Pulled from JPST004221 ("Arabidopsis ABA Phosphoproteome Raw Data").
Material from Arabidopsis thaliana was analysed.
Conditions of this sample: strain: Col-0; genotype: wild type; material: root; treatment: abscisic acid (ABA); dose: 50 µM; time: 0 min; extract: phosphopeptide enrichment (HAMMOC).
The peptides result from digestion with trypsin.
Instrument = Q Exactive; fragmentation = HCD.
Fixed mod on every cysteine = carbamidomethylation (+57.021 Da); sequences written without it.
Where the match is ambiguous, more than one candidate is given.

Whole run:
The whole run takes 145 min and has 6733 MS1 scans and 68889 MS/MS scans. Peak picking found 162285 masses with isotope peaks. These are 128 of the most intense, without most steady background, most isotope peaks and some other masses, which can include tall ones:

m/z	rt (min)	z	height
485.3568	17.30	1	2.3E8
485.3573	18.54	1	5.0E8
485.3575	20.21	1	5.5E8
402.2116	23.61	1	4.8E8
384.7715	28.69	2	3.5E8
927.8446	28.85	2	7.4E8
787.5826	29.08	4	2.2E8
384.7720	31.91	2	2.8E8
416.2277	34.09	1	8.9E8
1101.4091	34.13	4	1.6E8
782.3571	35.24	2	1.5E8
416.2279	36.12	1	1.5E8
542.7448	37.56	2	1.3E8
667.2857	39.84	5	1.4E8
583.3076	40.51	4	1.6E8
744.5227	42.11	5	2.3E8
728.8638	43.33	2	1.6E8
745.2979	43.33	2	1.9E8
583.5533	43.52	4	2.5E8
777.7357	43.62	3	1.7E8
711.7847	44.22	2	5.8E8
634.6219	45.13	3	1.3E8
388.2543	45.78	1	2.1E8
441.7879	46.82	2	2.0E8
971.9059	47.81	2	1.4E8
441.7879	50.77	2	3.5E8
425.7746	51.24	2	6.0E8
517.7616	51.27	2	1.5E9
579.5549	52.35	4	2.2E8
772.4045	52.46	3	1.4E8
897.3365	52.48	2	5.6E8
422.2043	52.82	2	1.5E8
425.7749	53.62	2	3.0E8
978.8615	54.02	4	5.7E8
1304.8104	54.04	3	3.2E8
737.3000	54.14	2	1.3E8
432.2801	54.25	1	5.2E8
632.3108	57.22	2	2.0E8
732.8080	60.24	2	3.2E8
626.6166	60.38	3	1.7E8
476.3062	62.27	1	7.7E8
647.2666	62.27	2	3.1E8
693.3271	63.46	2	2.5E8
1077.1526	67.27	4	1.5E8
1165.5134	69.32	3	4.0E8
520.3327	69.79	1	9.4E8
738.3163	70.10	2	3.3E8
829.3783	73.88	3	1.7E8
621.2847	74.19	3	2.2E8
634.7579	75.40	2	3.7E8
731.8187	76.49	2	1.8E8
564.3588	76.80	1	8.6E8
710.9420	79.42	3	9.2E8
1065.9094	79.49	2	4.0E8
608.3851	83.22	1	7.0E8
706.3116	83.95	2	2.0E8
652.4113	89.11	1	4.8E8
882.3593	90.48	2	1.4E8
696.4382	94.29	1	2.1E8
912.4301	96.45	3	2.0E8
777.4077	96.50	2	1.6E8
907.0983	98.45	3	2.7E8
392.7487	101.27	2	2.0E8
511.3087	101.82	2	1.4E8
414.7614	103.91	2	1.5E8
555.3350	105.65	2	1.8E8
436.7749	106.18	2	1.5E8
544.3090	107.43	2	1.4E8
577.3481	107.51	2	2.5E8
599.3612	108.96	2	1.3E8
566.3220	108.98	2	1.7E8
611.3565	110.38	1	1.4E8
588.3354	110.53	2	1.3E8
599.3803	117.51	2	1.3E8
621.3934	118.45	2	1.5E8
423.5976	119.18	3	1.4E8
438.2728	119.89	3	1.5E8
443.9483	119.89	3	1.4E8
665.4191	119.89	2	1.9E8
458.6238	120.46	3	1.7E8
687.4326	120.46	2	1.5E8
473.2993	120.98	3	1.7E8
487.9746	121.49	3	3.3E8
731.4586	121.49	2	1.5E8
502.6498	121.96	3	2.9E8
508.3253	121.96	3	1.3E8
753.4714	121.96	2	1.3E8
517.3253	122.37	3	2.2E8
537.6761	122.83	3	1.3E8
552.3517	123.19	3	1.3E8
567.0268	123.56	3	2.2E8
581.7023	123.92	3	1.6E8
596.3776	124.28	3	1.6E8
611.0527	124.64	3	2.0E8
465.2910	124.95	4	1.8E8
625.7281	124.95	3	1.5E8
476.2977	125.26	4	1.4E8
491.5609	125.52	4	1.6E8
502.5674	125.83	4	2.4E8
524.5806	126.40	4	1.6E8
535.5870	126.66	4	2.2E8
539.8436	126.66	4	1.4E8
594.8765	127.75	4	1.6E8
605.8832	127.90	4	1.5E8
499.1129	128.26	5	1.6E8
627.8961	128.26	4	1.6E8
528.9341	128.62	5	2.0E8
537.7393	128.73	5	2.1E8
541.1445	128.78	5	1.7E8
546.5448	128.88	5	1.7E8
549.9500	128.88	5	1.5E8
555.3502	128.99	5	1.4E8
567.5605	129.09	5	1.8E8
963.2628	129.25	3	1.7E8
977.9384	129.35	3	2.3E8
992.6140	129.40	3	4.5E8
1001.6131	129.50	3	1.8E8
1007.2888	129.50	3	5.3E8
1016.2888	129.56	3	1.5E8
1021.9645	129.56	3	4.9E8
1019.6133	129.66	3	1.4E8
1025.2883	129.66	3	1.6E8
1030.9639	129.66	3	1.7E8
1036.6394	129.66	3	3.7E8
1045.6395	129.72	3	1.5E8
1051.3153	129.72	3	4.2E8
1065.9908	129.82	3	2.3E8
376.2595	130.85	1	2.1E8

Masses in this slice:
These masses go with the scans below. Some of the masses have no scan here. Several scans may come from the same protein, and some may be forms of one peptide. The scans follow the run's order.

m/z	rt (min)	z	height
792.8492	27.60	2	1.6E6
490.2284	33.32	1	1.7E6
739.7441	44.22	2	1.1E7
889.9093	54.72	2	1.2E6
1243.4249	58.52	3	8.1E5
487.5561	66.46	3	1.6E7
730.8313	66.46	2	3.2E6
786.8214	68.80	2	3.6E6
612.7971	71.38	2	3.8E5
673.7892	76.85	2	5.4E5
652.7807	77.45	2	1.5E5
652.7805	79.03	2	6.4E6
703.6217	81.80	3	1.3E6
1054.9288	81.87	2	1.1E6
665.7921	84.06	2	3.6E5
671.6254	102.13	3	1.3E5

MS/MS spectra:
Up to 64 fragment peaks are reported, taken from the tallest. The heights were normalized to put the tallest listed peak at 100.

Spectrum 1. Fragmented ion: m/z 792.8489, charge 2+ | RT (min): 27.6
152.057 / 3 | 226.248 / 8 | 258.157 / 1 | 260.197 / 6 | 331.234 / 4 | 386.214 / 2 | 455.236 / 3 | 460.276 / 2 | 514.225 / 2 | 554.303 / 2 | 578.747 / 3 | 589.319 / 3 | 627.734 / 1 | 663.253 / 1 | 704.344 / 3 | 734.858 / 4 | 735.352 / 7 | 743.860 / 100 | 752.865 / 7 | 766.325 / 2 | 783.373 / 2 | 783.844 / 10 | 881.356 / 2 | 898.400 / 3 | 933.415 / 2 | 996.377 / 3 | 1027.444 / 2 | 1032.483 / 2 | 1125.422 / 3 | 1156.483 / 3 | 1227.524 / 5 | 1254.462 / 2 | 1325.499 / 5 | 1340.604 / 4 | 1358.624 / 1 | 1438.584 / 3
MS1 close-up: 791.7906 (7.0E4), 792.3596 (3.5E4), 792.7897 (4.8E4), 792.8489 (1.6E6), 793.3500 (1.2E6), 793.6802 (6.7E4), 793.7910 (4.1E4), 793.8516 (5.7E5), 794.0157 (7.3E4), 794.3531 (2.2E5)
Putative IDs: {"RTQS(ph)VNDDEEALK": "99%"}
From: ABC transporter G family member 36 (ABCG36, Q9XIE2)
Peaks accounted for:
152.057 / 3 "?" | 226.248 / 8 "?" | 258.157 / 1 "b_2" | 260.197 / 6 "y_2" | 331.234 / 4 "y_3" | 386.214 / 2 "b_3" | 455.236 / 3 "b_4-H3PO4" | 460.276 / 2 "y_4" | 514.225 / 2 "b_9-H3PO4++" | 554.303 / 2 "b_5-H3PO4" | 578.747 / 3 "b_10-H3PO4++" | 589.319 / 3 "y_5" | 627.734 / 1 "b_10++" | 663.253 / 1 "b_11++" | 704.344 / 3 "y_6" | 734.858 / 4 "?" | 735.352 / 7 "?" | 743.860 / 100 "parent-H3PO4++" | 752.865 / 7 "?" | 766.325 / 2 "b_6" | 783.373 / 2 "b_7-H3PO4" | 783.844 / 10 "parent-H2O++" | 881.356 / 2 "b_7" | 898.400 / 3 "b_8-H3PO4" | 933.415 / 2 "y_8" | 996.377 / 3 "b_8" | 1027.444 / 2 "b_9-H3PO4" | 1032.483 / 2 "y_9" | 1125.422 / 3 "b_9" | 1156.483 / 3 "b_10-H3PO4" | 1227.524 / 5 "b_11-H3PO4" | 1254.462 / 2 "b_10" | 1325.499 / 5 "b_11" | 1340.604 / 4 "b_12-H3PO4" | 1358.624 / 1 "?" | 1438.584 / 3 "b_12"

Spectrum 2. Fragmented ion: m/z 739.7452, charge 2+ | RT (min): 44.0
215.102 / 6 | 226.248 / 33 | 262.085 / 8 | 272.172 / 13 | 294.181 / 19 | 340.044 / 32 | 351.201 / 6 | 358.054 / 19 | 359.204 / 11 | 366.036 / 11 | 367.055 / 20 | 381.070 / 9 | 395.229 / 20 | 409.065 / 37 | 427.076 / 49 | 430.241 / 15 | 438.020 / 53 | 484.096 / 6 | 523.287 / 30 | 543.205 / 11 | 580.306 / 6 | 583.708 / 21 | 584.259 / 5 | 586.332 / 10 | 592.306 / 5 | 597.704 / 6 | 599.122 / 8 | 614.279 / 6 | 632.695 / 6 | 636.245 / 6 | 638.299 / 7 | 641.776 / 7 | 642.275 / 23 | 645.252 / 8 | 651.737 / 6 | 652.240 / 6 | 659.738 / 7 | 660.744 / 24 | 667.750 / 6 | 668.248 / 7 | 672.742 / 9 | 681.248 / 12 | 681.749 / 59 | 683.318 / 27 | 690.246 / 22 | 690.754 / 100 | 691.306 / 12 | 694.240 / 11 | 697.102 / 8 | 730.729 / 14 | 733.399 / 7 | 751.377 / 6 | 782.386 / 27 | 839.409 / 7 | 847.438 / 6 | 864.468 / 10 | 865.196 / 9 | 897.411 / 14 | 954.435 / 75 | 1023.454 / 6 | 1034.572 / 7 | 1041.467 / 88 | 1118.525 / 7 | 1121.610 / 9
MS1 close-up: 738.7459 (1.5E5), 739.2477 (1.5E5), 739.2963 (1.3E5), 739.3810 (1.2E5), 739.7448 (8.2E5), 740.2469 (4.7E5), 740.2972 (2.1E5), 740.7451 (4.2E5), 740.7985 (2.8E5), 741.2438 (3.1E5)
Putative IDs: none found

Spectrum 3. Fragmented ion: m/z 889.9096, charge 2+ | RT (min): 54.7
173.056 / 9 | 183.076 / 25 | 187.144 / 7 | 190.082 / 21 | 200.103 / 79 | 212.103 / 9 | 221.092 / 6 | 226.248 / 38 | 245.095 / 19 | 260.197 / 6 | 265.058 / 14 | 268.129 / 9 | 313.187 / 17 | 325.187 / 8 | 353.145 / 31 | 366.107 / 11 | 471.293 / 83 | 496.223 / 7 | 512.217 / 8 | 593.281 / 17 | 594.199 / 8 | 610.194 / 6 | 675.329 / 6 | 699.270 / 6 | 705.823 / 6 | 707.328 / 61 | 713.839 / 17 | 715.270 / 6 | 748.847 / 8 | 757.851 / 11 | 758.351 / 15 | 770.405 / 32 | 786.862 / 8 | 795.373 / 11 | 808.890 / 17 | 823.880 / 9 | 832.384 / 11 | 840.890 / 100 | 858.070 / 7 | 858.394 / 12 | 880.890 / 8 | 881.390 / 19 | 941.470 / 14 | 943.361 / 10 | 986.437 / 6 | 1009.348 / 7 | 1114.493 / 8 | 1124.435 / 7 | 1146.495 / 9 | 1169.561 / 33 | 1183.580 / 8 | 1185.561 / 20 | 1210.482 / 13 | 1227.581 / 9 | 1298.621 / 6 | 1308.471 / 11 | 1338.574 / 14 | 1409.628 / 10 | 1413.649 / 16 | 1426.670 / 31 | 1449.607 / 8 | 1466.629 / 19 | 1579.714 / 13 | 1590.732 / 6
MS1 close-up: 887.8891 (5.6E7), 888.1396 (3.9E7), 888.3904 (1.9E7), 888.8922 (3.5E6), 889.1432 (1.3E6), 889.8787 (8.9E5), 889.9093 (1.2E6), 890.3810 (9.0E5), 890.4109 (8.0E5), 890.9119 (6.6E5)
Putative IDs: {"AGALGDSVS(ph)ITREKS(ph)K": "25%", "AGALGDS(ph)VSITREKS(ph)K": "20%", "none of these": "55%"}
The peaks do not settle the modification site.
From: Large ribosomal subunit protein eL22y (RPL22C, Q9FE58), if the peptide is right
Fragments explained for the leading candidate:
173.056 / 9 "?" | 183.076 / 25 "?" | 187.144 / 7 "?" | 190.082 / 21 "?" | 200.103 / 79 "b_3" | 212.103 / 9 "?" | 221.092 / 6 "?" | 226.248 / 38 "?" | 245.095 / 19 "?" | 260.197 / 6 "?" | 265.058 / 14 "?" | 268.129 / 9 "?" | 313.187 / 17 "b_4" | 325.187 / 8 "?" | 353.145 / 31 "?" | 366.107 / 11 "?" | 471.293 / 83 "?" | 496.223 / 7 "?" | 512.217 / 8 "?" | 593.281 / 17 "?" | 594.199 / 8 "?" | 610.194 / 6 "?" | 675.329 / 6 "?" | 699.270 / 6 "?" | 705.823 / 6 "?" | 707.328 / 61 "?" | 713.839 / 17 "?" | 715.270 / 6 "?" | 748.847 / 8 "?" | 757.851 / 11 "?" | 758.351 / 15 "?" | 770.405 / 32 "?" | 786.862 / 8 "?" | 795.373 / 11 "?" | 808.890 / 17 "?" | 823.880 / 9 "?" | 832.384 / 11 "?" | 840.890 / 100 "?" | 858.070 / 7 "?" | 858.394 / 12 "?" | 880.890 / 8 "?" | 881.390 / 19 "parent-NH3++" | 941.470 / 14 "?" | 943.361 / 10 "?" | 986.437 / 6 "?" | 1009.348 / 7 "?" | 1114.493 / 8 "?" | 1124.435 / 7 "?" | 1146.495 / 9 "?" | 1169.561 / 33 "?" | 1183.580 / 8 "?" | 1185.561 / 20 "?" | 1210.482 / 13 "?" | 1227.581 / 9 "?" | 1298.621 / 6 "?" | 1308.471 / 11 "?" | 1338.574 / 14 "?" | 1409.628 / 10 "?" | 1413.649 / 16 "?" | 1426.670 / 31 "?" | 1449.607 / 8 "y_12-NH3" | 1466.629 / 19 "y_12" | 1579.714 / 13 "y_13" | 1590.732 / 6 "?"

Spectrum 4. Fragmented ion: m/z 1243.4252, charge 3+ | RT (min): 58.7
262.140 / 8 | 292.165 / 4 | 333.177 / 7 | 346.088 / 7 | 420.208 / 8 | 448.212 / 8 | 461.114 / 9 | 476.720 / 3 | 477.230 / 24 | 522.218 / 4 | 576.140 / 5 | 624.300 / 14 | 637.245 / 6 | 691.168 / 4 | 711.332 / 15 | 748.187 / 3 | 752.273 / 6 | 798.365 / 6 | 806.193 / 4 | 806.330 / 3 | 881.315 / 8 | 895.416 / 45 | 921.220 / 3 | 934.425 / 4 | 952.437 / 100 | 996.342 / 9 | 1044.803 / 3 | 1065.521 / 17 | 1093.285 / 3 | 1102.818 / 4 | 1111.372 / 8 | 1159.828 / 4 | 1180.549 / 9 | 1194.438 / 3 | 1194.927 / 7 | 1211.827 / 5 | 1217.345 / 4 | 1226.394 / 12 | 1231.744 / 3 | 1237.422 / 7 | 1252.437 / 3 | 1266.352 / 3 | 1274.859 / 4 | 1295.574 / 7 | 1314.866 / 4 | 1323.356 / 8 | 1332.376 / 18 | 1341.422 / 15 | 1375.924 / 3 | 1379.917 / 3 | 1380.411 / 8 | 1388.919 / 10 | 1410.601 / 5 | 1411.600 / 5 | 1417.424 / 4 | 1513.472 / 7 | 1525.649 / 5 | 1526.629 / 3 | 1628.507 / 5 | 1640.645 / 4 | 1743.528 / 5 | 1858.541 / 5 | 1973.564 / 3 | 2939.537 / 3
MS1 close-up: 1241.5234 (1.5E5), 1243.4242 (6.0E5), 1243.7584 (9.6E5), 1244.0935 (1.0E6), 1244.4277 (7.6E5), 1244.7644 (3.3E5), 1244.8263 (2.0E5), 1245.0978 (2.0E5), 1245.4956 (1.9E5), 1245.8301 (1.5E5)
Putative IDs: {"YKDDDDEDDDDGDDDDDDDDDDDLGPSSFGSADK": "99%"}
From: Protein TIC 100 (TIC100, Q8LPR8)
Peaks accounted for:
262.140 / 8 "y_2" | 292.165 / 4 "b_2" | 333.177 / 7 "y_3" | 346.088 / 7 "internal DDD" | 420.208 / 8 "y_4" | 448.212 / 8 "y_9++" | 461.114 / 9 "internal DDDD" | 476.720 / 3 "y_10++" | 477.230 / 24 "y_5" | 522.218 / 4 "b_4" | 576.140 / 5 "?" | 624.300 / 14 "y_6" | 637.245 / 6 "b_5" | 691.168 / 4 "?" | 711.332 / 15 "y_7" | 748.187 / 3 "?" | 752.273 / 6 "b_6" | 798.365 / 6 "y_8" | 806.193 / 4 "?" | 806.330 / 3 "?" | 881.315 / 8 "b_7" | 895.416 / 45 "y_9" | 921.220 / 3 "?" | 934.425 / 4 "y_10-H2O" | 952.437 / 100 "y_10" | 996.342 / 9 "b_8" | 1044.803 / 3 "b_18++" | 1065.521 / 17 "y_11" | 1093.285 / 3 "?" | 1102.818 / 4 "?" | 1111.372 / 8 "b_9" | 1159.828 / 4 "b_20++" | 1180.549 / 9 "y_12" | 1194.438 / 3 "?" | 1194.927 / 7 "?" | 1211.827 / 5 "?" | 1217.345 / 4 "b_21++" | 1226.394 / 12 "b_10" | 1231.744 / 3 "?" | 1237.422 / 7 "parent-H2O+++" | 1252.437 / 3 "?" | 1266.352 / 3 "b_22-NH3++" | 1274.859 / 4 "b_22++" | 1295.574 / 7 "y_13" | 1314.866 / 4 "?" | 1323.356 / 8 "b_23-H2O++" | 1332.376 / 18 "b_23++" | 1341.422 / 15 "b_11" | 1375.924 / 3 "?" | 1379.917 / 3 "b_24-H2O++" | 1380.411 / 8 "b_24-H2O++ 13C" | 1388.919 / 10 "b_24++" | 1410.601 / 5 "y_14" | 1411.600 / 5 "y_14 13C" | 1417.424 / 4 "b_25++" | 1513.472 / 7 "b_13" | 1525.649 / 5 "?" | 1526.629 / 3 "?" | 1628.507 / 5 "b_14" | 1640.645 / 4 "y_16" | 1743.528 / 5 "b_15" | 1858.541 / 5 "b_16" | 1973.564 / 3 "b_17" | 2939.537 / 3 "?"

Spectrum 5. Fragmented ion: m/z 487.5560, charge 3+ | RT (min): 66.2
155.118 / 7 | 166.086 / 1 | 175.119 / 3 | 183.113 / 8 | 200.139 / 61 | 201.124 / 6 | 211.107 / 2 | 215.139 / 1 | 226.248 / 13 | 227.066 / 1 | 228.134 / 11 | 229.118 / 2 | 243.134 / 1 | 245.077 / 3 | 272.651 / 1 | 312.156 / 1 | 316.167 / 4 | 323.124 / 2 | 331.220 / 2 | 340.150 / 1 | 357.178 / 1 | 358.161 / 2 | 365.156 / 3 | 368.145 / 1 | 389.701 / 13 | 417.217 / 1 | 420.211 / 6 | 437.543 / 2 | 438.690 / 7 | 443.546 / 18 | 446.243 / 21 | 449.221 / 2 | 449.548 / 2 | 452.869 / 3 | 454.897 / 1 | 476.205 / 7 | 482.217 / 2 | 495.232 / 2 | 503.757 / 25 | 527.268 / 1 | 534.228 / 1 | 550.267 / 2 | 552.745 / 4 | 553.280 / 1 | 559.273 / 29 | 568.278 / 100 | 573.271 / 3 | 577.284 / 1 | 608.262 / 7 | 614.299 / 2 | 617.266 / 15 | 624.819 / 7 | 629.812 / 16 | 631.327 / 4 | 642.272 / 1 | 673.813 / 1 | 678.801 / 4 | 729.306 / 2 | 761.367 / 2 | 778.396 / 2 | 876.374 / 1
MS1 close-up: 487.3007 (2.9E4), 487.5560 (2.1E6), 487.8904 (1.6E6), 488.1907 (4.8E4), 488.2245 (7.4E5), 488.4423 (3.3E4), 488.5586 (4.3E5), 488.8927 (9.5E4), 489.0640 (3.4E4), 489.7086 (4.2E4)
Putative IDs: {"NIEDIFSS(ph)GSRR": "55%", "NIEDIFSSGS(ph)RR": "40%"}
The peaks do not settle the modification site.
From: ABC transporter G family member 36 (ABCG36, Q9XIE2)
Fragments explained for the leading candidate:
155.118 / 7 "?" | 166.086 / 1 "?" | 175.119 / 3 "y_1" | 183.113 / 8 "?" | 200.139 / 61 "a_2" | 201.124 / 6 "internal DI-CO" | 211.107 / 2 "b_2-NH3" | 215.139 / 1 "internal IE-CO" | 226.248 / 13 "?" | 227.066 / 1 "internal ED-H2O" | 228.134 / 11 "b_2" | 229.118 / 2 "internal DI" | 243.134 / 1 "internal IE" | 245.077 / 3 "internal ED" | 272.651 / 1 "y_5-H3PO4++" | 312.156 / 1 "?" | 316.167 / 4 "y_6-H3PO4++" | 323.124 / 2 "?" | 331.220 / 2 "y_2" | 340.150 / 1 "b_3-NH3" | 357.178 / 1 "b_3" | 358.161 / 2 "internal IED" | 365.156 / 3 "y_6++" | 368.145 / 1 "?" | 389.701 / 13 "y_7-H3PO4++" | 417.217 / 1 "?" | 420.211 / 6 "?" | 437.543 / 2 "?" | 438.690 / 7 "y_7++" | 443.546 / 18 "?" | 446.243 / 21 "y_8-H3PO4++" | 449.221 / 2 "?" | 449.548 / 2 "?" | 452.869 / 3 "?" | 454.897 / 1 "parent-H3PO4+++" | 476.205 / 7 "?" | 482.217 / 2 "?" | 495.232 / 2 "y_8++" | 503.757 / 25 "y_9-H3PO4++" | 527.268 / 1 "?" | 534.228 / 1 "?" | 550.267 / 2 "?" | 552.745 / 4 "y_9++" | 553.280 / 1 "?" | 559.273 / 29 "?" | 568.278 / 100 "y_10-H3PO4++" | 573.271 / 3 "?" | 577.284 / 1 "?" | 608.262 / 7 "y_10-H2O++" | 614.299 / 2 "?" | 617.266 / 15 "y_10++" | 624.819 / 7 "y_11-H3PO4++" | 629.812 / 16 "?" | 631.327 / 4 "y_6-H3PO4" | 642.272 / 1 "y_5" | 673.813 / 1 "y_11++" | 678.801 / 4 "?" | 729.306 / 2 "y_6" | 761.367 / 2 "?" | 778.396 / 2 "y_7-H3PO4" | 876.374 / 1 "y_7"

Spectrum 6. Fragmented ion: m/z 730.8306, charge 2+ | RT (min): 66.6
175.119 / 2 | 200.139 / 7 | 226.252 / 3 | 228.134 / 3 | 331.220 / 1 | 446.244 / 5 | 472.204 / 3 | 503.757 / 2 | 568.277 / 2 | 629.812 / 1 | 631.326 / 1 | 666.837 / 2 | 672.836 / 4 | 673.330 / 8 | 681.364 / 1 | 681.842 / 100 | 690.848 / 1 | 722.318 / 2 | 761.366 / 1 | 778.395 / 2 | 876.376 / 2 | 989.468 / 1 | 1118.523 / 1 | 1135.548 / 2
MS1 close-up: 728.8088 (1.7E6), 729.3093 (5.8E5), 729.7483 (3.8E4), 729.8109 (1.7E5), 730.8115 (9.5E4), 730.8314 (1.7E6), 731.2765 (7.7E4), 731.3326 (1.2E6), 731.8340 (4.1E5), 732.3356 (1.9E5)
Putative IDs: {"NIEDIFSSGS(ph)RR": "35%", "NIEDIFS(ph)SGSRR": "30%", "NIEDIFSS(ph)GSRR": "30%"}
The peaks do not settle the modification site.
From: ABC transporter G family member 36 (ABCG36, Q9XIE2)
Fragments explained for the leading candidate:
175.119 / 2 "y_1" | 200.139 / 7 "a_2" | 226.252 / 3 "?" | 228.134 / 3 "b_2" | 331.220 / 1 "y_2" | 446.244 / 5 "y_8-H3PO4++" | 472.204 / 3 "b_4" | 503.757 / 2 "y_9-H3PO4++" | 568.277 / 2 "y_10-H3PO4++" | 629.812 / 1 "?" | 631.326 / 1 "y_6-H3PO4" | 666.837 / 2 "?" | 672.836 / 4 "?" | 673.330 / 8 "?" | 681.364 / 1 "?" | 681.842 / 100 "parent-H3PO4++" | 690.848 / 1 "?" | 722.318 / 2 "parent-NH3++" | 761.366 / 1 "?" | 778.395 / 2 "y_7-H3PO4" | 876.376 / 2 "y_7" | 989.468 / 1 "?" | 1118.523 / 1 "?" | 1135.548 / 2 "y_10-H3PO4"

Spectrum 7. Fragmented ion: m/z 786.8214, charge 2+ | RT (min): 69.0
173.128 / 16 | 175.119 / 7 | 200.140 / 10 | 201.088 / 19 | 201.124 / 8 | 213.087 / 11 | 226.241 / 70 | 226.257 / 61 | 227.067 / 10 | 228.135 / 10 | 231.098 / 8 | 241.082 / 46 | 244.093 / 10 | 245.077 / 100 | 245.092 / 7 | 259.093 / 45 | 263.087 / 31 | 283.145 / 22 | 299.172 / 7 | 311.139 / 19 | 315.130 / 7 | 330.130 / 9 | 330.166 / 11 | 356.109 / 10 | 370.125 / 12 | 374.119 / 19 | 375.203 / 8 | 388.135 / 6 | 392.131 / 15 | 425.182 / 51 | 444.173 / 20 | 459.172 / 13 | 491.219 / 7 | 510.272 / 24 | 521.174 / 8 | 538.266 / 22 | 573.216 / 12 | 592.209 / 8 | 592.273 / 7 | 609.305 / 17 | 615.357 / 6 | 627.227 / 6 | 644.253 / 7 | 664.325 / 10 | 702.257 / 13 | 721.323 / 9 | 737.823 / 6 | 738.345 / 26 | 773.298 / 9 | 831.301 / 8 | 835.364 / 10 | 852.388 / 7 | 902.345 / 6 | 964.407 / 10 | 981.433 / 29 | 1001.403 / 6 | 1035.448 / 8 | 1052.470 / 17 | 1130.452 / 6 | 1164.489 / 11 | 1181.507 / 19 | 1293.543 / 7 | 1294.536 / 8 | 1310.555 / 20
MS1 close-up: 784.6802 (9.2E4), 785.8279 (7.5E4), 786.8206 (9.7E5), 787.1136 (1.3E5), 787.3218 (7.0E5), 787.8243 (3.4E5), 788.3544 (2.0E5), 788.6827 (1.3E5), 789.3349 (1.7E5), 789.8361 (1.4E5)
Putative IDs: {"YFNIAENEAEEED": "99%"}
From: Large ribosomal subunit protein eL22y (RPL22C, Q9FE58)
Peaks accounted for:
173.128 / 16 "?" | 175.119 / 7 "?" | 200.140 / 10 "internal NI-CO" | 201.088 / 19 "internal AE" | 201.124 / 8 "?" | 213.087 / 11 "?" | 226.241 / 70 "?" | 226.257 / 61 "?" | 227.067 / 10 "?" | 228.135 / 10 "internal NI" | 231.098 / 8 "internal EE-CO" | 241.082 / 46 "internal EE-H2O" | 244.093 / 10 "internal EN" | 245.077 / 100 "y_2-H2O" | 245.092 / 7 "?" | 259.093 / 45 "internal EE" | 263.087 / 31 "y_2" | 283.145 / 22 "a_2" | 299.172 / 7 "internal NIA" | 311.139 / 19 "b_2" | 315.130 / 7 "internal AEN" | 330.130 / 9 "internal EAE" | 330.166 / 11 "?" | 356.109 / 10 "?" | 370.125 / 12 "internal EEE-H2O" | 374.119 / 19 "y_3-H2O" | 375.203 / 8 "internal FNI" | 388.135 / 6 "internal EEE" | 392.131 / 15 "y_3" | 425.182 / 51 "b_3" | 444.173 / 20 "internal AENE" | 459.172 / 13 "internal EAEE" | 491.219 / 7 "?" | 510.272 / 24 "a_4" | 521.174 / 8 "y_4" | 538.266 / 22 "b_4" | 573.216 / 12 "?" | 592.209 / 8 "y_5" | 592.273 / 7 "b_5-NH3" | 609.305 / 17 "b_5" | 615.357 / 6 "?" | 627.227 / 6 "?" | 644.253 / 7 "?" | 664.325 / 10 "?" | 702.257 / 13 "?" | 721.323 / 9 "b_6-NH3" | 737.823 / 6 "?" | 738.345 / 26 "b_6" | 773.298 / 9 "?" | 831.301 / 8 "?" | 835.364 / 10 "b_7-NH3" | 852.388 / 7 "b_7" | 902.345 / 6 "?" | 964.407 / 10 "b_8-NH3" | 981.433 / 29 "b_8" | 1001.403 / 6 "?" | 1035.448 / 8 "b_9-NH3" | 1052.470 / 17 "b_9" | 1130.452 / 6 "y_10-H2O" | 1164.489 / 11 "b_10-NH3" | 1181.507 / 19 "b_10" | 1293.543 / 7 "?" | 1294.536 / 8 "?" | 1310.555 / 20 "b_11"

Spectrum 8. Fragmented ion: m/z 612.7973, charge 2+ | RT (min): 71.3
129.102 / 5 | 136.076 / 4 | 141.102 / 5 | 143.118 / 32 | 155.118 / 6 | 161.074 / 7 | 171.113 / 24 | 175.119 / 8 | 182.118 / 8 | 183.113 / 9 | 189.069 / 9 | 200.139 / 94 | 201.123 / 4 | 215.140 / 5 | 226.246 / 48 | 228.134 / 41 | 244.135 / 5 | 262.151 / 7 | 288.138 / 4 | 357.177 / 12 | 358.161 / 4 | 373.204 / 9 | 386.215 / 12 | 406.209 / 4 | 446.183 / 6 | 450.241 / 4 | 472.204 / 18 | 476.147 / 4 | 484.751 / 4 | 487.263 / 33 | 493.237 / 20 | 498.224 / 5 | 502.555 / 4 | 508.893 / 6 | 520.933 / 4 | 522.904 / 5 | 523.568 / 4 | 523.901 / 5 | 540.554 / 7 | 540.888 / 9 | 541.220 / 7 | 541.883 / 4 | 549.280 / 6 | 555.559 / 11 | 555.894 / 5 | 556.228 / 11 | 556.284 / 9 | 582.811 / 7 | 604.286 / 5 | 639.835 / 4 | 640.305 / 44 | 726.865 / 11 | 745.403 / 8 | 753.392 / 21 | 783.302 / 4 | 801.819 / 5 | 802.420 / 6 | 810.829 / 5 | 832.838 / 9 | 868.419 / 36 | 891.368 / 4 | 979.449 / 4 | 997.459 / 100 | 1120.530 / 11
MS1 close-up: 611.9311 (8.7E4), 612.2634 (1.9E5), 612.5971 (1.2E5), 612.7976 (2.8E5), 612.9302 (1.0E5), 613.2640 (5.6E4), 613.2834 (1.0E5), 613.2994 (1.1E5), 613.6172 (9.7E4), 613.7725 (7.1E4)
Putative IDs: {"NIEDIFSSGSR": "99%"}
From: ABC transporter G family member 36 (ABCG36, Q9XIE2)
Peaks accounted for:
129.102 / 5 "?" | 136.076 / 4 "?" | 141.102 / 5 "?" | 143.118 / 32 "?" | 155.118 / 6 "?" | 161.074 / 7 "?" | 171.113 / 24 "?" | 175.119 / 8 "y_1" | 182.118 / 8 "?" | 183.113 / 9 "?" | 189.069 / 9 "?" | 200.139 / 94 "a_2" | 201.123 / 4 "?" | 215.140 / 5 "?" | 226.246 / 48 "?" | 228.134 / 41 "b_2" | 244.135 / 5 "?" | 262.151 / 7 "y_2" | 288.138 / 4 "?" | 357.177 / 12 "b_3" | 358.161 / 4 "internal IED" | 373.204 / 9 "?" | 386.215 / 12 "?" | 406.209 / 4 "y_4" | 446.183 / 6 "?" | 450.241 / 4 "?" | 472.204 / 18 "b_4" | 476.147 / 4 "?" | 484.751 / 4 "?" | 487.263 / 33 "?" | 493.237 / 20 "y_5" | 498.224 / 5 "?" | 502.555 / 4 "?" | 508.893 / 6 "?" | 520.933 / 4 "?" | 522.904 / 5 "?" | 523.568 / 4 "?" | 523.901 / 5 "?" | 540.554 / 7 "?" | 540.888 / 9 "?" | 541.220 / 7 "?" | 541.883 / 4 "?" | 549.280 / 6 "?" | 555.559 / 11 "?" | 555.894 / 5 "?" | 556.228 / 11 "?" | 556.284 / 9 "?" | 582.811 / 7 "?" | 604.286 / 5 "parent-NH3++" | 639.835 / 4 "?" | 640.305 / 44 "y_6" | 726.865 / 11 "?" | 745.403 / 8 "?" | 753.392 / 21 "y_7" | 783.302 / 4 "?" | 801.819 / 5 "?" | 802.420 / 6 "?" | 810.829 / 5 "?" | 832.838 / 9 "?" | 868.419 / 36 "y_8" | 891.368 / 4 "?" | 979.449 / 4 "y_9-H2O" | 997.459 / 100 "y_9" | 1120.530 / 11 "?"

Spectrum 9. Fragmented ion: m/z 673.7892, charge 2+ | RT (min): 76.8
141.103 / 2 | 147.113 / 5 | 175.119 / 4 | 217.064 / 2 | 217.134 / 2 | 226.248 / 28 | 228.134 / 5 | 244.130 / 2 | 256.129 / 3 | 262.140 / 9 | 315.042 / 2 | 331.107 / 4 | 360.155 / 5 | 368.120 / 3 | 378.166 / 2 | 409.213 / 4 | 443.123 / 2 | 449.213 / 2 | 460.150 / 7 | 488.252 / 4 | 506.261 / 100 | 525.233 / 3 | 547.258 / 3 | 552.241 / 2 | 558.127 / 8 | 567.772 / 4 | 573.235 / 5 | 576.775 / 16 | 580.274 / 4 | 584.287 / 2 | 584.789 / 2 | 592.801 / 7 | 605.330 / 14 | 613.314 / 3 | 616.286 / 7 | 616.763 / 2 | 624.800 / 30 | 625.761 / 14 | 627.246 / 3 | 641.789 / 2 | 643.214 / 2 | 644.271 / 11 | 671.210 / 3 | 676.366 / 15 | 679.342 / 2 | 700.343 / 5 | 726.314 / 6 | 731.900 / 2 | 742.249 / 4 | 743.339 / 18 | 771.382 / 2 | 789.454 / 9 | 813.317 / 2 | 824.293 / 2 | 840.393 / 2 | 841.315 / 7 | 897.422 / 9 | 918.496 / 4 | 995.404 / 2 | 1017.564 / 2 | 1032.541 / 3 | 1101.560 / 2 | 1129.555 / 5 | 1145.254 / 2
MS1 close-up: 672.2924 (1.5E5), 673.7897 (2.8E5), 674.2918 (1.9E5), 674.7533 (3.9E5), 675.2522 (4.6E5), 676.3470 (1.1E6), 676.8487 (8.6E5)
Putative IDs: {"M(ox)S(ph)NELAVPFDK": "99%"}
From: ABC transporter G family member 36 (ABCG36, Q9XIE2)
Peaks accounted for:
141.103 / 2 "?" | 147.113 / 5 "y_1" | 175.119 / 4 "?" | 217.064 / 2 "b_2-H3PO4" | 217.134 / 2 "?" | 226.248 / 28 "?" | 228.134 / 5 "?" | 244.130 / 2 "y_2-H2O" | 256.129 / 3 "?" | 262.140 / 9 "y_2" | 315.042 / 2 "b_2" | 331.107 / 4 "b_3-H3PO4" | 360.155 / 5 "internal PFD" | 368.120 / 3 "?" | 378.166 / 2 "?" | 409.213 / 4 "y_3" | 443.123 / 2 "?" | 449.213 / 2 "?" | 460.150 / 7 "b_4-H3PO4" | 488.252 / 4 "y_4-H2O" | 506.261 / 100 "y_4" | 525.233 / 3 "?" | 547.258 / 3 "?" | 552.241 / 2 "?" | 558.127 / 8 "b_4" | 567.772 / 4 "?" | 573.235 / 5 "b_5-H3PO4" | 576.775 / 16 "?" | 580.274 / 4 "?" | 584.287 / 2 "?" | 584.789 / 2 "?" | 592.801 / 7 "?" | 605.330 / 14 "y_5" | 613.314 / 3 "?" | 616.286 / 7 "?" | 616.763 / 2 "?" | 624.800 / 30 "parent-H3PO4++" | 625.761 / 14 "?" | 627.246 / 3 "?" | 641.789 / 2 "parent-CH4SO++" | 643.214 / 2 "a_5" | 644.271 / 11 "b_6-H3PO4" | 671.210 / 3 "b_5" | 676.366 / 15 "y_6" | 679.342 / 2 "?" | 700.343 / 5 "?" | 726.314 / 6 "?" | 731.900 / 2 "?" | 742.249 / 4 "b_6" | 743.339 / 18 "b_7-H3PO4" | 771.382 / 2 "?" | 789.454 / 9 "y_7" | 813.317 / 2 "a_7" | 824.293 / 2 "b_7-NH3" | 840.393 / 2 "b_8-H3PO4" | 841.315 / 7 "b_7" | 897.422 / 9 "?" | 918.496 / 4 "y_8" | 995.404 / 2 "?" | 1017.564 / 2 "?" | 1032.541 / 3 "y_9" | 1101.560 / 2 "y_10-H3PO4" | 1129.555 / 5 "?" | 1145.254 / 2 "?"

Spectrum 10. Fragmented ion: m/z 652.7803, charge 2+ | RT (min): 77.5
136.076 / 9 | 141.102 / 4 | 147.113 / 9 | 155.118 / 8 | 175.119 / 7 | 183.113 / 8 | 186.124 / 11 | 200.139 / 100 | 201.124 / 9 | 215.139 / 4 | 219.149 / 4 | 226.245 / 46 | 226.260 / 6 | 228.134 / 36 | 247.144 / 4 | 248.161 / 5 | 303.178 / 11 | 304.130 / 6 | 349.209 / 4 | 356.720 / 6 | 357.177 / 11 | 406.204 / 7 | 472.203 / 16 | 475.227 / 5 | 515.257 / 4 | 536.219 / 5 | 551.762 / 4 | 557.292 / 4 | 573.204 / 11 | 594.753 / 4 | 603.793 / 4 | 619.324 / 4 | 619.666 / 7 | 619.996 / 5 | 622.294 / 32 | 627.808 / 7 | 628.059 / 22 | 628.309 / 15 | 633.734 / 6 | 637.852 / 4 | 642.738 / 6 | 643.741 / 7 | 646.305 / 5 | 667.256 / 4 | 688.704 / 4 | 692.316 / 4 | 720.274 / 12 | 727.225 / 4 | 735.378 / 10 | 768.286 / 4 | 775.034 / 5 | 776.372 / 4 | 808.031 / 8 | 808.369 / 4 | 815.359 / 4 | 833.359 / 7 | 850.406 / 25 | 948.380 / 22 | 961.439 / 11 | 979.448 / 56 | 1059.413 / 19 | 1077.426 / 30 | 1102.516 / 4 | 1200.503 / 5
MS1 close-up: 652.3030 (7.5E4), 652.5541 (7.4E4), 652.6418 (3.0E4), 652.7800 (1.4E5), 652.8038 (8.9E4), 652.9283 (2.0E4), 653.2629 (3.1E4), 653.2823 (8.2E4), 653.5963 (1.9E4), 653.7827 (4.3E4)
Relative to scan 8, the neutral mass is about 79.97 Da heavier. The peaks in common include that scan's b_2, b_3, b_4, y_1 and y_4. Moved by the same mass: that scan's y_5 to 573.204, y_6 to 720.274, y_7 to 833.359, y_8 to 948.380, y_9 to 1077.426.
Putative IDs: {"NIEDIFS(ph)SGSR": "95%"}
From: ABC transporter G family member 36 (ABCG36, Q9XIE2)
Peaks accounted for:
136.076 / 9 "?" | 141.102 / 4 "?" | 147.113 / 9 "?" | 155.118 / 8 "?" | 175.119 / 7 "y_1" | 183.113 / 8 "?" | 186.124 / 11 "?" | 200.139 / 100 "a_2" | 201.124 / 9 "?" | 215.139 / 4 "?" | 219.149 / 4 "?" | 226.245 / 46 "?" | 226.260 / 6 "?" | 228.134 / 36 "b_2" | 247.144 / 4 "?" | 248.161 / 5 "?" | 303.178 / 11 "?" | 304.130 / 6 "?" | 349.209 / 4 "?" | 356.720 / 6 "?" | 357.177 / 11 "b_3" | 406.204 / 7 "y_4" | 472.203 / 16 "b_4" | 475.227 / 5 "y_5-H3PO4" | 515.257 / 4 "?" | 536.219 / 5 "?" | 551.762 / 4 "?" | 557.292 / 4 "?" | 573.204 / 11 "y_5" | 594.753 / 4 "?" | 603.793 / 4 "parent-H3PO4++" | 619.324 / 4 "?" | 619.666 / 7 "?" | 619.996 / 5 "?" | 622.294 / 32 "y_6-H3PO4" | 627.808 / 7 "?" | 628.059 / 22 "?" | 628.309 / 15 "?" | 633.734 / 6 "?" | 637.852 / 4 "?" | 642.738 / 6 "?" | 643.741 / 7 "?" | 646.305 / 5 "?" | 667.256 / 4 "?" | 688.704 / 4 "?" | 692.316 / 4 "?" | 720.274 / 12 "y_6" | 727.225 / 4 "?" | 735.378 / 10 "y_7-H3PO4" | 768.286 / 4 "?" | 775.034 / 5 "?" | 776.372 / 4 "?" | 808.031 / 8 "?" | 808.369 / 4 "?" | 815.359 / 4 "?" | 833.359 / 7 "y_7" | 850.406 / 25 "y_8-H3PO4" | 948.380 / 22 "y_8" | 961.439 / 11 "?" | 979.448 / 56 "y_9-H3PO4" | 1059.413 / 19 "y_9-H2O" | 1077.426 / 30 "y_9" | 1102.516 / 4 "?" | 1200.503 / 5 "?"

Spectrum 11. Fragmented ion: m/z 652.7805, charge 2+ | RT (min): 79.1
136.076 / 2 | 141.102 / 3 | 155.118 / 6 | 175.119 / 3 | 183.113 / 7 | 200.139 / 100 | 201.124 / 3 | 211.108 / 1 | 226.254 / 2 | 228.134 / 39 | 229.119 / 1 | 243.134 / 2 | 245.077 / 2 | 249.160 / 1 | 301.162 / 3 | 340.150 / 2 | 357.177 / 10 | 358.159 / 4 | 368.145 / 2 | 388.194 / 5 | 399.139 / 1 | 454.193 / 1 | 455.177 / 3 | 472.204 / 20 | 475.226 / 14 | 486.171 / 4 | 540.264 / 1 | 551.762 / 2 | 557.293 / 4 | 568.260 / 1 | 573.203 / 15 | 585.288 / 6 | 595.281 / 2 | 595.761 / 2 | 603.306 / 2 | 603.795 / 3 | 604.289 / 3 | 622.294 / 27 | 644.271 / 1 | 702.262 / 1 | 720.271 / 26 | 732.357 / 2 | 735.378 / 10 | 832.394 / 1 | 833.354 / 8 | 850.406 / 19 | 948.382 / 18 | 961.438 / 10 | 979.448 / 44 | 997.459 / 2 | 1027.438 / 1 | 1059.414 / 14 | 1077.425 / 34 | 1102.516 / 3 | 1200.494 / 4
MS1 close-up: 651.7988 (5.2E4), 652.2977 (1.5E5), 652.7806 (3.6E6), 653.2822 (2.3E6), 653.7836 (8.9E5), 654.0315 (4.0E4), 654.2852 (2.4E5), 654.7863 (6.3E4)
Same precursor as scan 10, but 2 min later. A modification may sit on another residue here, which would move the fragments between the two sites. Recurring here: scan 10's b_3, b_4, y_1, y_5, y_6, y_7, y_8 and y_9.
Putative IDs: {"NIEDIFSSGS(ph)R": "98%"}
From: ABC transporter G family member 36 (ABCG36, Q9XIE2)
Peaks accounted for:
136.076 / 2 "?" | 141.102 / 3 "?" | 155.118 / 6 "?" | 175.119 / 3 "y_1" | 183.113 / 7 "?" | 200.139 / 100 "a_2" | 201.124 / 3 "internal DI-CO" | 211.108 / 1 "b_2-NH3" | 226.254 / 2 "?" | 228.134 / 39 "b_2" | 229.119 / 1 "internal DI" | 243.134 / 2 "internal IE" | 245.077 / 2 "internal ED" | 249.160 / 1 "?" | 301.162 / 3 "y_3-H3PO4" | 340.150 / 2 "b_3-NH3" | 357.177 / 10 "b_3" | 358.159 / 4 "internal IED" | 368.145 / 2 "?" | 388.194 / 5 "y_4-H3PO4" | 399.139 / 1 "y_3" | 454.193 / 1 "b_4-H2O" | 455.177 / 3 "b_4-NH3" | 472.204 / 20 "b_4" | 475.226 / 14 "y_5-H3PO4" | 486.171 / 4 "y_4" | 540.264 / 1 "?" | 551.762 / 2 "?" | 557.293 / 4 "a_5" | 568.260 / 1 "b_5-NH3" | 573.203 / 15 "y_5" | 585.288 / 6 "b_5" | 595.281 / 2 "?" | 595.761 / 2 "y_10++" | 603.306 / 2 "?" | 603.795 / 3 "parent-H3PO4++" | 604.289 / 3 "?" | 622.294 / 27 "y_6-H3PO4" | 644.271 / 1 "parent-NH3++" | 702.262 / 1 "y_6-H2O" | 720.271 / 26 "y_6" | 732.357 / 2 "b_6" | 735.378 / 10 "y_7-H3PO4" | 832.394 / 1 "?" | 833.354 / 8 "y_7" | 850.406 / 19 "y_8-H3PO4" | 948.382 / 18 "y_8" | 961.438 / 10 "?" | 979.448 / 44 "y_9-H3PO4" | 997.459 / 2 "?" | 1027.438 / 1 "?" | 1059.414 / 14 "y_9-H2O" | 1077.425 / 34 "y_9" | 1102.516 / 3 "?" | 1200.494 / 4 "?"

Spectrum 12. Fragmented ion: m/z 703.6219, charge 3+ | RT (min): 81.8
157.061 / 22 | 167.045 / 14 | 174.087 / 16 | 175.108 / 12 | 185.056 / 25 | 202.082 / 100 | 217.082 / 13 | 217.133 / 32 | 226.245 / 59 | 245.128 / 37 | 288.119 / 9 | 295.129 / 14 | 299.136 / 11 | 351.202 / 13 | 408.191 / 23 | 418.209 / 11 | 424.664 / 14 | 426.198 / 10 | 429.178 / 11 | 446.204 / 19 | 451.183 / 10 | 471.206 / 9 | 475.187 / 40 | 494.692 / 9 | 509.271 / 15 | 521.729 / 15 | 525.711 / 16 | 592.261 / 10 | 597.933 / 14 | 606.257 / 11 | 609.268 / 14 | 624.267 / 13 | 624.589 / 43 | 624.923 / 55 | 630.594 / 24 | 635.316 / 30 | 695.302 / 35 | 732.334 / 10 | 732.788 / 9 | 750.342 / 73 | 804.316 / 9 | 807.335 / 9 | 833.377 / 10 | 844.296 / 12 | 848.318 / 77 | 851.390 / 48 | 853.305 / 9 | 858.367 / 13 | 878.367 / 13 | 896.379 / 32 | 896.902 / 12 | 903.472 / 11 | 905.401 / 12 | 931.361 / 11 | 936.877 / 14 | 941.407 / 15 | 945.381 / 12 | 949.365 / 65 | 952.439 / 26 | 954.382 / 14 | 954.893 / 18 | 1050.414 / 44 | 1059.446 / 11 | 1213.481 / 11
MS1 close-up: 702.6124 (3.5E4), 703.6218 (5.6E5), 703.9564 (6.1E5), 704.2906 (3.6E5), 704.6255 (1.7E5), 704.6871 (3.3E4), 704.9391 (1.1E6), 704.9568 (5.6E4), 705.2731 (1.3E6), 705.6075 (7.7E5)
Putative IDs: {"SNPFYSEAYTTN(deam)GS(ph)GTGFK": "90%"}
From: Calcium-dependent protein kinase 8 (CPK8, Q42438)
Peaks accounted for:
157.061 / 22 "?" | 167.045 / 14 "?" | 174.087 / 16 "a_2" | 175.108 / 12 "?" | 185.056 / 25 "b_2-NH3" | 202.082 / 100 "b_2" | 217.082 / 13 "internal SE" | 217.133 / 32 "internal PF-CO" | 226.245 / 59 "?" | 245.128 / 37 "internal PF" | 288.119 / 9 "internal SEA" | 295.129 / 14 "?" | 299.136 / 11 "b_3" | 351.202 / 13 "y_3" | 408.191 / 23 "internal PFY" | 418.209 / 11 "a_4" | 424.664 / 14 "y_8++" | 426.198 / 10 "y_9-H3PO4++" | 429.178 / 11 "b_4-NH3" | 446.204 / 19 "b_4" | 451.183 / 10 "internal YSEA" | 471.206 / 9 "?" | 475.187 / 40 "y_9++" | 494.692 / 9 "?" | 509.271 / 15 "y_5" | 521.729 / 15 "?" | 525.711 / 16 "y_10++" | 592.261 / 10 "?" | 597.933 / 14 "?" | 606.257 / 11 "?" | 609.268 / 14 "b_5" | 624.267 / 13 "internal PFYSE" | 624.589 / 43 "?" | 624.923 / 55 "?" | 630.594 / 24 "?" | 635.316 / 30 "y_7-H3PO4" | 695.302 / 35 "internal PFYSEA" | 732.334 / 10 "?" | 732.788 / 9 "?" | 750.342 / 73 "y_8-H3PO4" | 804.316 / 9 "?" | 807.335 / 9 "b_7-H2O" | 833.377 / 10 "?" | 844.296 / 12 "?" | 848.318 / 77 "y_8" | 851.390 / 48 "y_9-H3PO4" | 853.305 / 9 "?" | 858.367 / 13 "?" | 878.367 / 13 "b_8-H2O" | 896.379 / 32 "b_8" | 896.902 / 12 "?" | 903.472 / 11 "?" | 905.401 / 12 "y_17-H3PO4++" | 931.361 / 11 "y_9-H2O" | 936.877 / 14 "?" | 941.407 / 15 "?" | 945.381 / 12 "y_17-H2O++" | 949.365 / 65 "y_9" | 952.439 / 26 "y_10-H3PO4" | 954.382 / 14 "y_17++" | 954.893 / 18 "?" | 1050.414 / 44 "y_10" | 1059.446 / 11 "b_9" | 1213.481 / 11 "y_11"

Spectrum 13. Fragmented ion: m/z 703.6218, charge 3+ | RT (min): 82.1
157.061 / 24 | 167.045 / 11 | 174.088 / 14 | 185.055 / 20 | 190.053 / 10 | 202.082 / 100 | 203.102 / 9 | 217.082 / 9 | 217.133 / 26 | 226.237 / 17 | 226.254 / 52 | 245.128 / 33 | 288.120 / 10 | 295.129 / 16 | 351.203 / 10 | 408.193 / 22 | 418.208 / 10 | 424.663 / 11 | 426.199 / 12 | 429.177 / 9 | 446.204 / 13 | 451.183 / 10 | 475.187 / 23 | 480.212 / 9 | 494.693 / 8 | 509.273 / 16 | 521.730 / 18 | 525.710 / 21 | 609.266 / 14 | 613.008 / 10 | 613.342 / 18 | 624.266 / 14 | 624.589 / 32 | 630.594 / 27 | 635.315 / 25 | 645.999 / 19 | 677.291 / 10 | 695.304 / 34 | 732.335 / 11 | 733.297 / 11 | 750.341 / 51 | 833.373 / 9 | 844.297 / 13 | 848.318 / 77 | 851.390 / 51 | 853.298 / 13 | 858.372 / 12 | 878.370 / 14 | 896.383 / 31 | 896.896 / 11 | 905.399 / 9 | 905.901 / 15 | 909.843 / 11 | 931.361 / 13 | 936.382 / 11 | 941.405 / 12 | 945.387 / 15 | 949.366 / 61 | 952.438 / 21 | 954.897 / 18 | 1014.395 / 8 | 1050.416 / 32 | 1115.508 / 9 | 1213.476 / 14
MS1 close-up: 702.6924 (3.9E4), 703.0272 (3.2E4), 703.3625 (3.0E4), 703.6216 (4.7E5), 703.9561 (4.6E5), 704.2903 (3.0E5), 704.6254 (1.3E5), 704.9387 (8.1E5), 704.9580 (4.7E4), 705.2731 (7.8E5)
Same precursor as scan 12 and at about the same time. The peaks in common include scan 12's y_5, y_8, y_8++, y_9, y_9++, y_10, y_10++ and y_11.
Putative IDs: {"SNPFYSEAYTTN(deam)GS(ph)GTGFK": "80%", "none of these": "20%"}
From: Calcium-dependent protein kinase 8 (CPK8, Q42438), if the peptide is right
Peaks accounted for:
157.061 / 24 "?" | 167.045 / 11 "?" | 174.088 / 14 "a_2" | 185.055 / 20 "b_2-NH3" | 190.053 / 10 "?" | 202.082 / 100 "b_2" | 203.102 / 9 "internal TT" | 217.082 / 9 "internal SE" | 217.133 / 26 "internal PF-CO" | 226.237 / 17 "?" | 226.254 / 52 "?" | 245.128 / 33 "internal PF" | 288.120 / 10 "internal SEA" | 295.129 / 16 "?" | 351.203 / 10 "y_3" | 408.193 / 22 "internal PFY" | 418.208 / 10 "a_4" | 424.663 / 11 "y_8++" | 426.199 / 12 "y_9-H3PO4++" | 429.177 / 9 "b_4-NH3" | 446.204 / 13 "b_4" | 451.183 / 10 "internal YSEA" | 475.187 / 23 "y_9++" | 480.212 / 9 "?" | 494.693 / 8 "?" | 509.273 / 16 "y_5" | 521.730 / 18 "?" | 525.710 / 21 "y_10++" | 609.266 / 14 "b_5" | 613.008 / 10 "?" | 613.342 / 18 "?" | 624.266 / 14 "internal PFYSE" | 624.589 / 32 "?" | 630.594 / 27 "?" | 635.315 / 25 "y_7-H3PO4" | 645.999 / 19 "?" | 677.291 / 10 "?" | 695.304 / 34 "internal PFYSEA" | 732.335 / 11 "?" | 733.297 / 11 "y_7" | 750.341 / 51 "y_8-H3PO4" | 833.373 / 9 "?" | 844.297 / 13 "?" | 848.318 / 77 "y_8" | 851.390 / 51 "y_9-H3PO4" | 853.298 / 13 "?" | 858.372 / 12 "?" | 878.370 / 14 "b_8-H2O" | 896.383 / 31 "b_8" | 896.896 / 11 "?" | 905.399 / 9 "y_17-H3PO4++" | 905.901 / 15 "y_17-H3PO4++ 13C" | 909.843 / 11 "?" | 931.361 / 13 "y_9-H2O" | 936.382 / 11 "?" | 941.405 / 12 "?" | 945.387 / 15 "y_17-H2O++" | 949.366 / 61 "y_9" | 952.438 / 21 "y_10-H3PO4" | 954.897 / 18 "?" | 1014.395 / 8 "?" | 1050.416 / 32 "y_10" | 1115.508 / 9 "y_11-H3PO4" | 1213.476 / 14 "y_11"

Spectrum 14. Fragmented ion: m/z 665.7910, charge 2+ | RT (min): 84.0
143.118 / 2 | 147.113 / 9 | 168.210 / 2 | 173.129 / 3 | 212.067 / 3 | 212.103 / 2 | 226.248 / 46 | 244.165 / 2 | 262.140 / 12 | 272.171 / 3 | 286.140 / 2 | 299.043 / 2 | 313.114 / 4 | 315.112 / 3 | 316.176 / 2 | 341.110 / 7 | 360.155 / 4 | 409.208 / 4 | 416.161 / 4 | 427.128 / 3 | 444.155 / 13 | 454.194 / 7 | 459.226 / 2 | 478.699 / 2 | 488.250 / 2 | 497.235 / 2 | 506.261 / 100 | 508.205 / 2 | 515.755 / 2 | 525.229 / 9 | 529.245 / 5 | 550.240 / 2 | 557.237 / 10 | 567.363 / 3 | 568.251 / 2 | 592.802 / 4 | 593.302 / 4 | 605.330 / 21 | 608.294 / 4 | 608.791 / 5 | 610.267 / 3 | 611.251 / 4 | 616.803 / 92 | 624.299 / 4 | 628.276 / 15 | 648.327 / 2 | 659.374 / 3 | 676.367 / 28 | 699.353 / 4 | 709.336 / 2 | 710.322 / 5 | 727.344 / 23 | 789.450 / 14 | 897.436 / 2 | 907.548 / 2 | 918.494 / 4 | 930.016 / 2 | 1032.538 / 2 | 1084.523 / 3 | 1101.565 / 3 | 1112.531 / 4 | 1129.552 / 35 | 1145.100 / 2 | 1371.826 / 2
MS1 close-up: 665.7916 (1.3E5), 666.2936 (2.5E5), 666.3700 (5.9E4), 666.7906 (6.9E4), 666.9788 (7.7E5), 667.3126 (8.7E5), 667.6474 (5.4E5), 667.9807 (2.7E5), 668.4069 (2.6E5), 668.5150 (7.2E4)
Compared with scan 9, the neutral mass is about 16.00 Da lighter. Shared peaks include that scan's y_2, y_3, y_4, y_5, y_6, y_7, y_8 and y_9. Shifted by that mass: that scan's b_2 to 299.043.
Putative IDs: {"MS(ph)NELAVPFDK": "99%"}
From: ABC transporter G family member 36 (ABCG36, Q9XIE2)
Peaks accounted for:
143.118 / 2 "?" | 147.113 / 9 "y_1" | 168.210 / 2 "?" | 173.129 / 3 "?" | 212.067 / 3 "?" | 212.103 / 2 "?" | 226.248 / 46 "?" | 244.165 / 2 "?" | 262.140 / 12 "y_2" | 272.171 / 3 "?" | 286.140 / 2 "?" | 299.043 / 2 "b_2" | 313.114 / 4 "?" | 315.112 / 3 "b_3-H3PO4" | 316.176 / 2 "?" | 341.110 / 7 "?" | 360.155 / 4 "internal PFD" | 409.208 / 4 "y_3" | 416.161 / 4 "?" | 427.128 / 3 "?" | 444.155 / 13 "b_4-H3PO4" | 454.194 / 7 "?" | 459.226 / 2 "internal VPFD" | 478.699 / 2 "?" | 488.250 / 2 "y_4-H2O" | 497.235 / 2 "?" | 506.261 / 100 "y_4" | 508.205 / 2 "?" | 515.755 / 2 "?" | 525.229 / 9 "?" | 529.245 / 5 "?" | 550.240 / 2 "?" | 557.237 / 10 "b_5-H3PO4" | 567.363 / 3 "?" | 568.251 / 2 "?" | 592.802 / 4 "?" | 593.302 / 4 "?" | 605.330 / 21 "y_5" | 608.294 / 4 "?" | 608.791 / 5 "?" | 610.267 / 3 "?" | 611.251 / 4 "?" | 616.803 / 92 "parent-H3PO4++" | 624.299 / 4 "?" | 628.276 / 15 "b_6-H3PO4" | 648.327 / 2 "?" | 659.374 / 3 "?" | 676.367 / 28 "y_6" | 699.353 / 4 "?" | 709.336 / 2 "?" | 710.322 / 5 "?" | 727.344 / 23 "b_7-H3PO4" | 789.450 / 14 "y_7" | 897.436 / 2 "?" | 907.548 / 2 "?" | 918.494 / 4 "y_8" | 930.016 / 2 "?" | 1032.538 / 2 "y_9" | 1084.523 / 3 "?" | 1101.565 / 3 "y_10-H3PO4" | 1112.531 / 4 "?" | 1129.552 / 35 "?" | 1145.100 / 2 "?" | 1371.826 / 2 "?"

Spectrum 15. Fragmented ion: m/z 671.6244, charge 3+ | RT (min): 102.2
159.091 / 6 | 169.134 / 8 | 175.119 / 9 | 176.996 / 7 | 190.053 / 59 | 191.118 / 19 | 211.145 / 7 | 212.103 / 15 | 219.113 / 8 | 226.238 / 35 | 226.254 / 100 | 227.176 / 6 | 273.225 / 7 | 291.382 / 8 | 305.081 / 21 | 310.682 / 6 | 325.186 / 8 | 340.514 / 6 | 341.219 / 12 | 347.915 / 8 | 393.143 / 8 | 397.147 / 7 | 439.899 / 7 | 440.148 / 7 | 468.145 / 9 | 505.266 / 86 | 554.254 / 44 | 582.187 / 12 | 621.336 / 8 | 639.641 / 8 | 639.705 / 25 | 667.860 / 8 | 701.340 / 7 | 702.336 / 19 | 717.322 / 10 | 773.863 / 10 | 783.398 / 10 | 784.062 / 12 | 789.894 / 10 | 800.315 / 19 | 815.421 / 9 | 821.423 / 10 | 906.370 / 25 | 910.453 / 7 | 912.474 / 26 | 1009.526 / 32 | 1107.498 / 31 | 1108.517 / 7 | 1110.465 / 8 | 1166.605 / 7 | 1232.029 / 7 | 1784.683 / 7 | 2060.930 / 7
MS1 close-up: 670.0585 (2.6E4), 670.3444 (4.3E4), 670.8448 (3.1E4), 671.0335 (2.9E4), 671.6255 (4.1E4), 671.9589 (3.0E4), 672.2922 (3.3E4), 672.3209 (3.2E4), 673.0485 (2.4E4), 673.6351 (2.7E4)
Putative IDs: {"(ac)-M(ox)DYNPNLPPLGGGGVS(ph)MR": "99%"}
From: ABC transporter G family member 36 (ABCG36, Q9XIE2)
Peaks accounted for:
159.091 / 6 "?" | 169.134 / 8 "?" | 175.119 / 9 "y_1" | 176.996 / 7 "?" | 190.053 / 59 "b_1" | 191.118 / 19 "?" | 211.145 / 7 "internal LP" | 212.103 / 15 "internal NP" | 219.113 / 8 "?" | 226.238 / 35 "?" | 226.254 / 100 "?" | 227.176 / 6 "?" | 273.225 / 7 "?" | 291.382 / 8 "?" | 305.081 / 21 "b_2" | 310.682 / 6 "?" | 325.186 / 8 "internal PNL" | 340.514 / 6 "?" | 341.219 / 12 "?" | 347.915 / 8 "?" | 393.143 / 8 "internal DYN" | 397.147 / 7 "?" | 439.899 / 7 "?" | 440.148 / 7 "a_3" | 468.145 / 9 "b_3" | 505.266 / 86 "y_11-H3PO4++" | 554.254 / 44 "y_11++" | 582.187 / 12 "b_4" | 621.336 / 8 "?" | 639.641 / 8 "?" | 639.705 / 25 "?" | 667.860 / 8 "?" | 701.340 / 7 "?" | 702.336 / 19 "y_8-H3PO4" | 717.322 / 10 "?" | 773.863 / 10 "?" | 783.398 / 10 "?" | 784.062 / 12 "?" | 789.894 / 10 "?" | 800.315 / 19 "y_8" | 815.421 / 9 "y_9-H3PO4" | 821.423 / 10 "?" | 906.370 / 25 "b_7" | 910.453 / 7 "?" | 912.474 / 26 "y_10-H3PO4" | 1009.526 / 32 "y_11-H3PO4" | 1107.498 / 31 "y_11" | 1108.517 / 7 "?" | 1110.465 / 8 "?" | 1166.605 / 7 "?" | 1232.029 / 7 "?" | 1784.683 / 7 "?" | 2060.930 / 7 "?"

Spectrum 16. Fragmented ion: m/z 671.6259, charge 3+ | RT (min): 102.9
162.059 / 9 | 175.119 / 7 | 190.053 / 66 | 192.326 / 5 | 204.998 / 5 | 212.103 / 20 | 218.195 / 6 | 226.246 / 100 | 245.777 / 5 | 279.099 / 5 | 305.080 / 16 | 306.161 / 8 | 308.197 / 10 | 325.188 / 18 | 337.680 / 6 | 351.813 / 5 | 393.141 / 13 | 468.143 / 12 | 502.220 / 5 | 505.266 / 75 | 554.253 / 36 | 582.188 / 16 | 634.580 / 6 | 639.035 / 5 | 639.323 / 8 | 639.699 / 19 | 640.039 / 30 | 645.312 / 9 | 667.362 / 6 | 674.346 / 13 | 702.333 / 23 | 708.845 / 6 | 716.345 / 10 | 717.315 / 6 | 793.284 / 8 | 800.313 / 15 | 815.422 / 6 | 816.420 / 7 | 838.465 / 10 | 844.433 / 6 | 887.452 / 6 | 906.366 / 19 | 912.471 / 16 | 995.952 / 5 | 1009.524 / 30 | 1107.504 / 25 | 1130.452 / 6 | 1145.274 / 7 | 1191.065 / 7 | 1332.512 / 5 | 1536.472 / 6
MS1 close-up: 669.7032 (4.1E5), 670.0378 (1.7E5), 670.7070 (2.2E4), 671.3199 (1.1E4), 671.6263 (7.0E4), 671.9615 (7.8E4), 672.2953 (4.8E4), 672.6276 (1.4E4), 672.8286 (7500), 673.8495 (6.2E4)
The same precursor as scan 15. Shared peaks include scan 15's b_2, b_3, b_4, b_7, y_1, y_8, y_11 and y_11++.
Putative IDs: {"(ac)-M(ox)DYNPNLPPLGGGGVS(ph)MR": "99%"}
From: ABC transporter G family member 36 (ABCG36, Q9XIE2)
Peaks accounted for:
162.059 / 9 "a_1" | 175.119 / 7 "y_1" | 190.053 / 66 "b_1" | 192.326 / 5 "?" | 204.998 / 5 "?" | 212.103 / 20 "internal NP" | 218.195 / 6 "?" | 226.246 / 100 "?" | 245.777 / 5 "?" | 279.099 / 5 "internal DY" | 305.080 / 16 "b_2" | 306.161 / 8 "y_2" | 308.197 / 10 "internal LPP" | 325.188 / 18 "internal PNL" | 337.680 / 6 "?" | 351.813 / 5 "?" | 393.141 / 13 "internal DYN" | 468.143 / 12 "b_3" | 502.220 / 5 "?" | 505.266 / 75 "y_11-H3PO4++" | 554.253 / 36 "y_11++" | 582.188 / 16 "b_4" | 634.580 / 6 "?" | 639.035 / 5 "?" | 639.323 / 8 "?" | 639.699 / 19 "?" | 640.039 / 30 "?" | 645.312 / 9 "y_7-H3PO4" | 667.362 / 6 "y_14-H3PO4++" | 674.346 / 13 "?" | 702.333 / 23 "y_8-H3PO4" | 708.845 / 6 "?" | 716.345 / 10 "y_14++" | 717.315 / 6 "?" | 793.284 / 8 "b_6" | 800.313 / 15 "y_8" | 815.422 / 6 "y_9-H3PO4" | 816.420 / 7 "?" | 838.465 / 10 "?" | 844.433 / 6 "?" | 887.452 / 6 "?" | 906.366 / 19 "b_7" | 912.471 / 16 "y_10-H3PO4" | 995.952 / 5 "?" | 1009.524 / 30 "y_11-H3PO4" | 1107.504 / 25 "y_11" | 1130.452 / 6 "?" | 1145.274 / 7 "?" | 1191.065 / 7 "?" | 1332.512 / 5 "?" | 1536.472 / 6 "?"

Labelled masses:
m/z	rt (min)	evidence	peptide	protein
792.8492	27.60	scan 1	RTQS(ph)VNDDEEALK	ABCG36
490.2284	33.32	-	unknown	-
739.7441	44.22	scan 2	unknown	-
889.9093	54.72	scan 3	AGALGDSVS(ph)ITREKS(ph)K (only a guess)	RPL22C, if the peptide is right
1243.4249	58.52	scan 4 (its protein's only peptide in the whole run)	YKDDDDEDDDDGDDDDDDDDDDDLGPSSFGSADK	TIC100 (rests on one peptide)
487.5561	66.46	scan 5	NIEDIFSS(ph)GSRR (site uncertain)	ABCG36
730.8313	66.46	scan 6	NIEDIFSSGS(ph)RR (site uncertain)	ABCG36
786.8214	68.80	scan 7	YFNIAENEAEEED	RPL22C
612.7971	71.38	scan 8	NIEDIFSSGSR	ABCG36
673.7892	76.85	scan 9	M(ox)S(ph)NELAVPFDK	ABCG36
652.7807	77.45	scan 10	NIEDIFS(ph)SGSR	ABCG36
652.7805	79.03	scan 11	NIEDIFSSGS(ph)R	ABCG36
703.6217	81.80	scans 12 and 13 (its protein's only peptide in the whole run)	SNPFYSEAYTTN(deam)GS(ph)GTGFK	CPK8 (rests on one peptide)
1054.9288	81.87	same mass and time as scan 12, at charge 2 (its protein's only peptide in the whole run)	SNPFYSEAYTTN(deam)GS(ph)GTGFK	CPK8 (rests on one peptide)
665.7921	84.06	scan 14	MS(ph)NELAVPFDK	ABCG36
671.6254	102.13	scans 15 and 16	(ac)-M(ox)DYNPNLPPLGGGGVS(ph)MR	ABCG36

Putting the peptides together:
- Scans 1, 5, 6, 8, 9, 10, 11, 14, 15 and 16: 5 peptides of ABC transporter G family member 36 (ABCG36, Q9XIE2). These scans cover residues 1-18, 31-54 and 493-503 of its 1469 residues.